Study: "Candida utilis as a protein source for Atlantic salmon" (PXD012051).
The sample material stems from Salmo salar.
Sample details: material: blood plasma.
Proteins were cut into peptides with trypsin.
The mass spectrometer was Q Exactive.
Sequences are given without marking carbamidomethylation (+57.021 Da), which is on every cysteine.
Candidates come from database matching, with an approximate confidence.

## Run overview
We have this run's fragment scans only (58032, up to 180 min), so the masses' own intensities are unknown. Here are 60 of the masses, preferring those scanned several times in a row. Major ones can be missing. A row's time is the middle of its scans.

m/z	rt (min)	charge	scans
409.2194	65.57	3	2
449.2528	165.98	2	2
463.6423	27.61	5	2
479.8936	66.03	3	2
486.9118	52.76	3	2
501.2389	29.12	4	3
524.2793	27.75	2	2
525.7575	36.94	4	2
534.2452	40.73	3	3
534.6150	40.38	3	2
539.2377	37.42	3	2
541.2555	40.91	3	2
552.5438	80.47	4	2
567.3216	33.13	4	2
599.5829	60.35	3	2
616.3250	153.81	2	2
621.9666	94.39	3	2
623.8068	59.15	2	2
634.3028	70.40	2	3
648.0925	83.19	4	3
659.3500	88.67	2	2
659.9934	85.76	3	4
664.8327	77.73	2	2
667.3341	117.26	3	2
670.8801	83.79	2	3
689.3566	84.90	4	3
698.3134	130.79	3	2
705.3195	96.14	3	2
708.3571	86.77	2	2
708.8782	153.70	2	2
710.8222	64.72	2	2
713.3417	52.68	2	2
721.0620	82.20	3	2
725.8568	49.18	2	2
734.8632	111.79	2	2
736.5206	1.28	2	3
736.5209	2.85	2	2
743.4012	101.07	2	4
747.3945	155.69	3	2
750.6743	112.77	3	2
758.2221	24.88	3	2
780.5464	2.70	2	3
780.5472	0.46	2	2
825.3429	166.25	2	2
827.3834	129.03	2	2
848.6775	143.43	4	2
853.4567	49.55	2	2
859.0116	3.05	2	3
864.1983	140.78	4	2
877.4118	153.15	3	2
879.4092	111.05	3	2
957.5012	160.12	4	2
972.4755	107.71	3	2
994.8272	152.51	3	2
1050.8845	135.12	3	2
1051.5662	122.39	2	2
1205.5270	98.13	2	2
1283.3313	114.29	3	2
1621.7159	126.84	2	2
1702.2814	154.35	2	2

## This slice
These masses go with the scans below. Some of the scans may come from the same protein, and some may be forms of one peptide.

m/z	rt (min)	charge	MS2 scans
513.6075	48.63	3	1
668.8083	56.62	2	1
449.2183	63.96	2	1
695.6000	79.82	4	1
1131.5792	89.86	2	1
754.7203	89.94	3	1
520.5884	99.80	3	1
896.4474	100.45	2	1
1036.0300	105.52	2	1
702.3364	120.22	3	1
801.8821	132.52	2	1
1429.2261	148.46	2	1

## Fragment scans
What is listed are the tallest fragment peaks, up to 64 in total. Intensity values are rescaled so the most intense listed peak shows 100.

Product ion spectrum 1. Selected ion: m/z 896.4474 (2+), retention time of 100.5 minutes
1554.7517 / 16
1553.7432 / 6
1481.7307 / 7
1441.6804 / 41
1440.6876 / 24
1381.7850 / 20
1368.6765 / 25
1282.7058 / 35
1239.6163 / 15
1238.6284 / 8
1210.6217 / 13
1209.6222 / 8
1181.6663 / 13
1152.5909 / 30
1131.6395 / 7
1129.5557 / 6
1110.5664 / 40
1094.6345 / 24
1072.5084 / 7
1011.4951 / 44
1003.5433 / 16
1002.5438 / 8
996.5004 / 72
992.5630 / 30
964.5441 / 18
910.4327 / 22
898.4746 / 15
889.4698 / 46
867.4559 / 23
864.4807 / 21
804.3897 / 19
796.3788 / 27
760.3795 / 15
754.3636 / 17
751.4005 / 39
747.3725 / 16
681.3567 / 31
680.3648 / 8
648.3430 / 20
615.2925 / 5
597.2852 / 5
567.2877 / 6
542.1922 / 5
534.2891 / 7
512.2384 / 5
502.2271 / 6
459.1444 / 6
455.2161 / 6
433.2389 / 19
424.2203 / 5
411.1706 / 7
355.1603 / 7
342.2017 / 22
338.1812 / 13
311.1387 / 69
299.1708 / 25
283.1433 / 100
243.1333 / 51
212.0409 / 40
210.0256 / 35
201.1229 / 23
Assignments:
m/z 433.2389: y4
m/z 534.2891: y5 +T
m/z 681.3567: y6 +F
m/z 1152.5909: y11
m/z 1368.6765: y13 +SE
m/z 1481.7307: y14 +L
m/z 311.1387: b2 +FY
m/z 424.2203: b3 +L
m/z 796.3788: b7
m/z 996.5004: b9 +TV
m/z 201.1229: y2-NH3
m/z 283.1433: a2
Peptide call: FYLSEGVTVDFTNTAK (confidence 98%)
Source protein: Thyroxine-binding globulin (LOC106585699, A0A1S3PJY5)

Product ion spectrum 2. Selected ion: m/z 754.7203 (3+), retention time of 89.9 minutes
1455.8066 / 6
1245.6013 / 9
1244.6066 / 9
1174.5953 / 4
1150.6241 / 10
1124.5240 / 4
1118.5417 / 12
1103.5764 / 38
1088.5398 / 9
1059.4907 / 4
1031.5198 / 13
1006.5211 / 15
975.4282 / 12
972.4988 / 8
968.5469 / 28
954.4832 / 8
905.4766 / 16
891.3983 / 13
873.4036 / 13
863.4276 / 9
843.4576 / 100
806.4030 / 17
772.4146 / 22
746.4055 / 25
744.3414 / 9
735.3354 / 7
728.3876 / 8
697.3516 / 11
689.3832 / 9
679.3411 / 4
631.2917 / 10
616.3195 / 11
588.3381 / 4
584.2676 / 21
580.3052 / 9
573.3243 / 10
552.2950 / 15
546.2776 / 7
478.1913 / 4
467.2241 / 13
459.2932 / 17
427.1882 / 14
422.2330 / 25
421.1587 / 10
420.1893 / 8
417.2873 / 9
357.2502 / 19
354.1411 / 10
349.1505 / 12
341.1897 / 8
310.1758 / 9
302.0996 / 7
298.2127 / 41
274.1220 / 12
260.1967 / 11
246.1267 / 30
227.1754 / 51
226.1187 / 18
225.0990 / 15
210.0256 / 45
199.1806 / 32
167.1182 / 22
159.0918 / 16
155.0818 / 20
Assignments:
m/z 260.1967: y2 +IK
m/z 459.2932: y4 +AQ
m/z 588.3381: y5 +E
m/z 689.3832: y6 +T
m/z 746.4055: y7 +G
m/z 843.4576: y8 +P
m/z 422.2330: y8²⁺
m/z 972.4988: y9 +E
m/z 1244.6066: y12 +GSQ
m/z 227.1754: b2 +IL
m/z 298.2127: b3 +A
m/z 728.3876: y7-H2O
m/z 954.4832: y9-H2O
m/z 199.1806: a2
m/z 420.1893: internal-QFGS
m/z 584.2676: internal-PGTEAQ
m/z 1245.6013: y12 iso1
Peptide call: ILAFPSNQFGSQEPGTEAQIK (confidence 99%)
Source protein: phospholipid-hydroperoxide glutathione peroxidase (gpx4a, A0A1S3MM00)

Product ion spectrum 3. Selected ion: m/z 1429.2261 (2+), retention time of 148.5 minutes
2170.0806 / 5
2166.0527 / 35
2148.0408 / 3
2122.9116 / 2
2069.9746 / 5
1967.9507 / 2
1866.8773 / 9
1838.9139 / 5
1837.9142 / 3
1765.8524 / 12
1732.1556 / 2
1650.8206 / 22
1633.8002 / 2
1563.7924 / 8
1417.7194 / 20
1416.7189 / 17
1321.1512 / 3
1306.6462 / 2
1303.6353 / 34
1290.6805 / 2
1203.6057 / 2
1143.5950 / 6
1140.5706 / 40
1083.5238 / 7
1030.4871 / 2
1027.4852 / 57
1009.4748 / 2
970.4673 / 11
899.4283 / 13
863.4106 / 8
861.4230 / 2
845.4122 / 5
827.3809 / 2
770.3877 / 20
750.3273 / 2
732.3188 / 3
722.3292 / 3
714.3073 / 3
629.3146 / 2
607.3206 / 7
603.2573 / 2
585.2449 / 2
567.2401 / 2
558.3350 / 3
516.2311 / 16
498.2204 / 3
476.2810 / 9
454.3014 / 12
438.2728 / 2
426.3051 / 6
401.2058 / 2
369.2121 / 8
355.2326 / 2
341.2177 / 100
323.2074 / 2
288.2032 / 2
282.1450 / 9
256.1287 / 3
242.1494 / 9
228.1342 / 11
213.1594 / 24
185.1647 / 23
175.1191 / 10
Assignments: -
Peptide call: not identified

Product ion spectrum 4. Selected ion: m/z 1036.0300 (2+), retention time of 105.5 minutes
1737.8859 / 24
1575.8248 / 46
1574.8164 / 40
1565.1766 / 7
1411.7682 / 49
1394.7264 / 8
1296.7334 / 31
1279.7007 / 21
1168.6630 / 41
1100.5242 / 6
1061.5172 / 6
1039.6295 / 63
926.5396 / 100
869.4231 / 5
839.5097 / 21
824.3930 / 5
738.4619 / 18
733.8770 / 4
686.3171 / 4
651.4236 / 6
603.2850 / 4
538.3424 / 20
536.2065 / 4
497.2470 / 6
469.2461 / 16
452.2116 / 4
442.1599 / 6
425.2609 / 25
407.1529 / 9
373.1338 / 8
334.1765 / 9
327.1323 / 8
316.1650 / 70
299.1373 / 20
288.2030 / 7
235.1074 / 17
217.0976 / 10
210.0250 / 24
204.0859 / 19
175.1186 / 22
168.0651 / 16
Assignments:
m/z 175.1186: y1 +R
m/z 288.2030: y2 +L
m/z 425.2609: y3 +H
m/z 538.3424: y4 +L
m/z 651.4236: y5 +I
m/z 738.4619: y6 +S
m/z 839.5097: y7 +T
m/z 926.5396: y8 +S
m/z 1039.6295: y9 +I
m/z 1168.6630: y10 +E
m/z 1296.7334: y11 +Q
m/z 1411.7682: y12 +D
m/z 1574.8164: y13 +Y
m/z 1737.8859: y14 +Y
m/z 235.1074: b2 +FS
m/z 334.1765: b3 +V
m/z 497.2470: b4 +Y
m/z 1279.7007: y11-NH3
m/z 1394.7264: y12-NH3
m/z 217.0976: b2-H2O
m/z 316.1650: b3-H2O
m/z 469.2461: a4
m/z 299.1373: internal-YY-CO
m/z 327.1323: internal-YY
m/z 373.1338: internal-DQE
m/z 407.1529: internal-YDQ
m/z 442.1599: internal-YYD
m/z 1575.8248: y13 iso1
Peptide call: FSVYYDQEISTSILHLR (confidence 99%)
Source protein: Thyroxine-binding globulin (LOC106585699, A0A1S3PJY5)

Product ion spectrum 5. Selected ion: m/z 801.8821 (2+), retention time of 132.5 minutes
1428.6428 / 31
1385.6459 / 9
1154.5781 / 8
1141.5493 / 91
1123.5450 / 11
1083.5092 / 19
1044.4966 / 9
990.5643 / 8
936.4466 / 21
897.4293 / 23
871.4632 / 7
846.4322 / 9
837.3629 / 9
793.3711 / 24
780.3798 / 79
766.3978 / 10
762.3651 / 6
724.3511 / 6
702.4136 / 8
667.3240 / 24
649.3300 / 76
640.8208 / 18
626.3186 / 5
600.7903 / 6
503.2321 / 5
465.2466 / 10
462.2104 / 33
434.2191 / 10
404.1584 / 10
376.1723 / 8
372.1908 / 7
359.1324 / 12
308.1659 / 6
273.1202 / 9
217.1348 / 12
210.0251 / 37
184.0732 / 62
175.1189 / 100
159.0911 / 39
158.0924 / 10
Assignments:
m/z 175.1189: y1 +R
m/z 667.3240: y5
m/z 766.3978: y6 +V
m/z 897.4293: y7 +M
m/z 1044.4966: y8 +F
m/z 1141.5493: y9 +P
m/z 649.3300: y10²⁺ +R
m/z 462.2104: b3 +[Carbamyl]-FDR
m/z 837.3629: b6 +PFM
m/z 936.4466: b7 +V
m/z 1083.5092: b8 +F
m/z 1428.6428: b11 +VMD
m/z 158.0924: y1-NH3
m/z 273.1202: y2-NH3
m/z 404.1584: y3-NH3
m/z 503.2321: y4-NH3
m/z 1123.5450: y9-H2O
m/z 640.8208: y10-NH3²⁺
m/z 434.2191: a3
m/z 793.3711: parent-NH3²⁺
Peptide call: [Carbamyl]-FDRPFMVFVMDR (confidence 85%)
Source protein: Thyroxine-binding globulin (LOC106585699, A0A1S3PJY5)

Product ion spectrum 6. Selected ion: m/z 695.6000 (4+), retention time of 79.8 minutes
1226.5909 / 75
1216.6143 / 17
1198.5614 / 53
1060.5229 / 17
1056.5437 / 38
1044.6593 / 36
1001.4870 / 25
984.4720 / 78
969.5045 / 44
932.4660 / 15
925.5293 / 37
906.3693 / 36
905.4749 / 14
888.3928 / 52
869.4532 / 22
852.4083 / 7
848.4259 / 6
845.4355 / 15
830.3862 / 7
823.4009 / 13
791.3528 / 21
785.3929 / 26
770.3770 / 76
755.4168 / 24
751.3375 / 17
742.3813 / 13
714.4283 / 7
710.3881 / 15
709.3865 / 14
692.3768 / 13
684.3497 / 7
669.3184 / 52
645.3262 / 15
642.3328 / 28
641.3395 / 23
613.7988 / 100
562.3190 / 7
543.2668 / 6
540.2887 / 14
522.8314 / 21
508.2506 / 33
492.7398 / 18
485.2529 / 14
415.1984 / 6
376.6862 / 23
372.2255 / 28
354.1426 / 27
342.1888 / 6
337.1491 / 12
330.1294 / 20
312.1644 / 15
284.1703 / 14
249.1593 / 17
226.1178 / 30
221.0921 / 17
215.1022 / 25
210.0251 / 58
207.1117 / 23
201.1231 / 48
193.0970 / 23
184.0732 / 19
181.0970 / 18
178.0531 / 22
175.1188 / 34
Assignments:
m/z 175.1188: y1 +R
m/z 508.2506: y4 +AFD
m/z 751.3375: y6 +QD
m/z 888.3928: y7 +H
m/z 1001.4870: y8 +I
m/z 1226.5909: y10 +PQ
m/z 613.7988: y10²⁺
m/z 848.4259: y14²⁺
m/z 823.4009: y21³⁺
m/z 540.2887: b5
m/z 641.3395: b6 +T
m/z 770.3770: b7 +E
m/z 869.4532: b8 +V
m/z 984.4720: b9 +D
m/z 492.7398: b9²⁺
m/z 1198.5614: b11 +VD
m/z 669.3184: y11-NH3²⁺
m/z 1060.5229: y18-H2O²⁺
m/z 312.1644: b6-H2O²⁺
m/z 376.6862: b7-H2O²⁺
m/z 742.3813: a7
m/z 215.1022: internal-VD
m/z 226.1178: internal-QP
m/z 330.1294: internal-DVD
Peptide call: RPGTQTEVDVDLLQPQIHQDAFDR with an M+1 precursor (confidence 99%)
Source protein: Fibronectin (fn1a, A0ABM3DPW9)

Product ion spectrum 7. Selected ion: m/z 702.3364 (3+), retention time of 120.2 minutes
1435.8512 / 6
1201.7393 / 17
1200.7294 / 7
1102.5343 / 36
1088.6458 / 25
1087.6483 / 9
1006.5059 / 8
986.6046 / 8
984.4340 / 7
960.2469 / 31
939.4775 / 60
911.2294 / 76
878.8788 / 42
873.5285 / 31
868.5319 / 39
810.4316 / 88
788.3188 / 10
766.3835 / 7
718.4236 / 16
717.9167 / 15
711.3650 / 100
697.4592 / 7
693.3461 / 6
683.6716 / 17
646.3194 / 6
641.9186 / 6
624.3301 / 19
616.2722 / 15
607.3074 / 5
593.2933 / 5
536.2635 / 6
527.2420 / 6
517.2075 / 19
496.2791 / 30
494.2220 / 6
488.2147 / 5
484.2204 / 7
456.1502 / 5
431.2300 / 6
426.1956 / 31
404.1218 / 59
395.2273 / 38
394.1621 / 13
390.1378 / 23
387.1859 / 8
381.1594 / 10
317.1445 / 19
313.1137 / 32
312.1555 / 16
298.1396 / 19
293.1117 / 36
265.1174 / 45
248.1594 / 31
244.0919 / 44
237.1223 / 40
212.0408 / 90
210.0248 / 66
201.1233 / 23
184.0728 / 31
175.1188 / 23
Assignments:
m/z 248.1594: y2 +TK
m/z 395.2273: y3 +F
m/z 496.2791: y4 +T
m/z 624.3301: y5 +Q
m/z 711.3650: y6 +S
m/z 810.4316: y7 +V
m/z 939.4775: y8 +E
m/z 1102.5343: y9 +Y
m/z 244.0919: b2 +DQ
m/z 404.1218: b3 +C
m/z 517.2075: b4 +I
m/z 616.2722: b5 +V
m/z 788.3188: b7 +DG
m/z 607.3074: y5-NH3
m/z 693.3461: y6-H2O
m/z 593.2933: y10-H2O²⁺
m/z 984.4340: b9-H2O
m/z 317.1445: internal-SQT
m/z 387.1859: internal-DGLT
m/z 394.1621: internal-TYE
m/z 488.2147: internal-CIVD
Peptide call: DQCIVDGLTYEVSQTFTK with an M+1 precursor (confidence 90%)
Source protein: Fibronectin (LOC106593628, A0ABM3D583)

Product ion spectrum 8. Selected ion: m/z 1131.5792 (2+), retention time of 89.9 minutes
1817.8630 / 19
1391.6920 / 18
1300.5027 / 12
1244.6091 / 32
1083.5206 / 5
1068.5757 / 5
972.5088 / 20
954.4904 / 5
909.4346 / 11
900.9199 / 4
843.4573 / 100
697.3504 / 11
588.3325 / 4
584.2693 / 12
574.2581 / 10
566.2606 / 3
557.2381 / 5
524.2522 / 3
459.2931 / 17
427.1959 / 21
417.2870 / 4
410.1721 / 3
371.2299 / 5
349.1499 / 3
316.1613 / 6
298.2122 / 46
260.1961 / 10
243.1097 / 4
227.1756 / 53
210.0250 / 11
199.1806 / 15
Same neutral mass as scan 2, in a different charge state and at about the same time. Recurring here: that scan's b2, b3, y2, y4, y5, y8, y9 and y12.
Assignments:
m/z 260.1961: y2 +IK
m/z 459.2931: y4 +AQ
m/z 588.3325: y5 +E
m/z 843.4573: y8 +PGT
m/z 972.5088: y9 +E
m/z 1244.6091: y12 +GSQ
m/z 1391.6920: y13 +F
m/z 1817.8630: y17
m/z 909.4346: y17²⁺
m/z 227.1756: b2 +IL
m/z 298.2122: b3 +A
m/z 371.2299: y3-NH3
m/z 954.4904: y9-H2O
m/z 1083.5206: y10-NH3
m/z 900.9199: y17-NH3²⁺
m/z 199.1806: a2
m/z 243.1097: internal-NQ
m/z 427.1959: internal-PSNQ
m/z 574.2581: internal-PSNQF
m/z 584.2693: internal-PGTEAQ
Peptide call: ILAFPSNQFGSQEPGTEAQIK (confidence 99%)
Source protein: phospholipid-hydroperoxide glutathione peroxidase (gpx4a, A0A1S3MM00)

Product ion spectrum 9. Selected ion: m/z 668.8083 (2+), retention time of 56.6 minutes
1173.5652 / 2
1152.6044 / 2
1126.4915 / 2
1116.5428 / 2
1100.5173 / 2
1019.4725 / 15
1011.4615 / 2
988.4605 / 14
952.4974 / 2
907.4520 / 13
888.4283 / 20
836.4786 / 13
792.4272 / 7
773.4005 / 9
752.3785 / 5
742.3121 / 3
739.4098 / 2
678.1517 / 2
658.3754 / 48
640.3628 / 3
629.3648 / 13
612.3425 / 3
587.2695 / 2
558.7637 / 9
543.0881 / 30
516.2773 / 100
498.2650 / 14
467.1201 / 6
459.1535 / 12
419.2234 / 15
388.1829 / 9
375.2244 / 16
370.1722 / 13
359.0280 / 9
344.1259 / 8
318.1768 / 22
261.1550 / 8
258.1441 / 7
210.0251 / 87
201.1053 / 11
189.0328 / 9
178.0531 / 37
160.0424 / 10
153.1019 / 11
Assignments:
m/z 375.2244: y3 +VEK
m/z 658.3754: y6 +PSV
m/z 773.4005: y7 +D
m/z 888.4283: y8 +D
m/z 1019.4725: y9 +M
m/z 1116.5428: y10 +P
m/z 558.7637: y10²⁺
m/z 1173.5652: y11 +G
m/z 587.2695: y11²⁺
m/z 258.1441: y2-H2O
m/z 640.3628: y6-H2O
m/z 344.1259: internal-PMD
m/z 459.1535: internal-PMDD
Peptide call: YGPMDDPSVVEK (confidence 99%)
Source protein: phospholipid-hydroperoxide glutathione peroxidase (gpx4a, A0A1S3MM00)

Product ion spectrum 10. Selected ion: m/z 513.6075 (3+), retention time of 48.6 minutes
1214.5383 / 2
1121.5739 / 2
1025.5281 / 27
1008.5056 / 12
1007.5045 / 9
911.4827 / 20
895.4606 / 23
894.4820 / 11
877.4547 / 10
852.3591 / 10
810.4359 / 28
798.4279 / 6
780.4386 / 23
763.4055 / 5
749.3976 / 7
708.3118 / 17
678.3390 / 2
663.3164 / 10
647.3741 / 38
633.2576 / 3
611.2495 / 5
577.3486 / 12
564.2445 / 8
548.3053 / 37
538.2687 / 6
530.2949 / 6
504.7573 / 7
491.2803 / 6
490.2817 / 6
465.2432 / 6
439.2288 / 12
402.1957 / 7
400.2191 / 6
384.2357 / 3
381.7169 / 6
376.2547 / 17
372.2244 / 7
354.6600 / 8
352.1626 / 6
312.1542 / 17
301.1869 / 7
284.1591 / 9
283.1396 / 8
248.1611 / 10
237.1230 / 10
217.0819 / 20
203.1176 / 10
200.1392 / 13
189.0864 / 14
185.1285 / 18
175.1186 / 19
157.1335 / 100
Assignments:
m/z 248.1611: y2 +TK
m/z 376.2547: y3 +K
m/z 491.2803: y4 +D
m/z 548.3053: y5 +G
m/z 647.3741: y6 +V
m/z 810.4359: y7 +Y
m/z 911.4827: y8 +T
m/z 1025.5281: y9 +N
m/z 185.1285: b2 +AI
m/z 530.2949: y5-H2O
m/z 1007.5045: y9-H2O
m/z 1008.5056: y9-NH3
m/z 504.7573: y9-NH3²⁺
m/z 1121.5739: y10-NH3
m/z 157.1335: a2
m/z 189.0864: internal-DT-CO
m/z 217.0819: internal-DT
m/z 400.2191: internal-VGDK
m/z 402.1957: internal-GDKT
Peptide call: AIDTINTYVGDKTK (confidence 99%)
Source protein: Thyroxine-binding globulin (LOC106585699, A0A1S3PJY5)

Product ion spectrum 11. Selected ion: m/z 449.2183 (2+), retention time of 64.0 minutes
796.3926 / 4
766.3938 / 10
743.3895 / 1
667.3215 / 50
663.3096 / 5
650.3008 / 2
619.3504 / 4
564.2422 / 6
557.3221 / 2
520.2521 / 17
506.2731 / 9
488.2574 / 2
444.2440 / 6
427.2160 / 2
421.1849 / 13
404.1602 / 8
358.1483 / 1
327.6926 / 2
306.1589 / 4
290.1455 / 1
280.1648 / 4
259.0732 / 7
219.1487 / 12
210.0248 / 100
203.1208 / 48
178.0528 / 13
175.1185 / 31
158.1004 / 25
Compared with scan 5, this peptide measures about 705.33 Da lighter. The peaks in common include that scan's y1, y5 and y6.
Assignments:
m/z 175.1185: y1 +R
m/z 290.1455: y2 +D
m/z 421.1849: y3 +M
m/z 520.2521: y4 +V
m/z 667.3215: y5 +F
m/z 766.3938: y6 +V
m/z 404.1602: y3-NH3
m/z 650.3008: y5-NH3
m/z 203.1208: a2
Peptide call: MVFVMDR (confidence 99%)
Source protein: Thyroxine-binding globulin (LOC106585699, A0A1S3PJY5)

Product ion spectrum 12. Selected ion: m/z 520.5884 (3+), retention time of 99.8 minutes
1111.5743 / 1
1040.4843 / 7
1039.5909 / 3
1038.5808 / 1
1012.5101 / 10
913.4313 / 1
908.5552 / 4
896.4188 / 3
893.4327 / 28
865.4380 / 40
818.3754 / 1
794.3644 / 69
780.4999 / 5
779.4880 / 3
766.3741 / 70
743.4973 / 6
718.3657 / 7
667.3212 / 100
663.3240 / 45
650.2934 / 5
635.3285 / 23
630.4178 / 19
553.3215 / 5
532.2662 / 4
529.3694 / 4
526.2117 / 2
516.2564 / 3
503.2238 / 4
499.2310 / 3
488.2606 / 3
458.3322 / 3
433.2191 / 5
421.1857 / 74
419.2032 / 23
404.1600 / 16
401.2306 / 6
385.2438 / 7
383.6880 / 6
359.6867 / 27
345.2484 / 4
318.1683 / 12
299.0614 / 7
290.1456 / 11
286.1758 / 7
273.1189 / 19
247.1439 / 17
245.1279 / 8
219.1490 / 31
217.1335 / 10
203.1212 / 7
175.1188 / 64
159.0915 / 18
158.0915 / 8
Compared with scan 5, this peptide measures about 43.01 Da lighter. The peaks in common include scan 5's y1 and y5. Moved by the same mass: that scan's b3 to 419.2032, b6 to 794.3644, b7 to 893.4327.
Assignments:
m/z 175.1188: y1 +R
m/z 290.1456: y2 +D
m/z 421.1857: y3 +M
m/z 667.3212: y5 +FV
m/z 433.2191: y10³⁺
m/z 419.2032: b3 +FDR
m/z 516.2564: b4 +P
m/z 663.3240: b5 +F
m/z 794.3644: b6 +M
m/z 893.4327: b7 +V
m/z 158.0915: y1-NH3
m/z 273.1189: y2-NH3
m/z 404.1600: y3-NH3
m/z 503.2238: y4-NH3
m/z 650.2934: y5-NH3
m/z 499.2310: b4-NH3
m/z 488.2606: a4
m/z 635.3285: a5
m/z 766.3741: a6
m/z 865.4380: a7
m/z 217.1335: internal-PF-CO
m/z 219.1490: internal-VF-CO
m/z 245.1279: internal-PF
m/z 247.1439: internal-VF
m/z 401.2306: internal-RPF
m/z 532.2662: internal-RPFM
Peptide call: FDRPFMVFVMDR (confidence 99%)
Source protein: Thyroxine-binding globulin (LOC106585699, A0A1S3PJY5)
Probably mixed in: DKEASTWLTALVVK, 3+, precursor 520.96. Ions: y3 345.2484, y4 458.3322, y5 529.3694, y6 630.4178, y7 743.4973

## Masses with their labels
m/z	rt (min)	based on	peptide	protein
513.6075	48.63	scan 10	AIDTINTYVGDKTK	Thyroxine-binding globulin (A0A1S3PJY5)
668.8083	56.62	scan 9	YGPMDDPSVVEK	gpx4a
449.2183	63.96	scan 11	MVFVMDR	Thyroxine-binding globulin (A0A1S3PJY5)
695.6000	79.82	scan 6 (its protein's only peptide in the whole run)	RPGTQTEVDVDLLQPQIHQDAFDR with an M+1 precursor	fn1a (rests on one peptide)
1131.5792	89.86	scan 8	ILAFPSNQFGSQEPGTEAQIK	gpx4a
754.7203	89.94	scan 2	ILAFPSNQFGSQEPGTEAQIK	gpx4a
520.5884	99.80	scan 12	FDRPFMVFVMDR	Thyroxine-binding globulin (A0A1S3PJY5)
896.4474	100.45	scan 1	FYLSEGVTVDFTNTAK	Thyroxine-binding globulin (A0A1S3PJY5)
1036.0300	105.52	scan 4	FSVYYDQEISTSILHLR	Thyroxine-binding globulin (A0A1S3PJY5)
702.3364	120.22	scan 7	DQCIVDGLTYEVSQTFTK with an M+1 precursor	Fibronectin (A0ABM3D583)
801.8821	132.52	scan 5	[Carbamyl]-FDRPFMVFVMDR	Thyroxine-binding globulin (A0A1S3PJY5)
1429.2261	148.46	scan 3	no label	-

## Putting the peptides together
- Scans 1, 4, 5, 10, 11 and 12: 5 peptides of Thyroxine-binding globulin (LOC106585699, A0A1S3PJY5). These scans cover residues 241-270, 331-347 and 471-482 of its 499 residues.
- Scans 2, 8 and 9: 2 peptides of phospholipid-hydroperoxide glutathione peroxidase (gpx4a, A0A1S3MM00). These scans cover residues 100-120 and 183-194 of its 200 residues.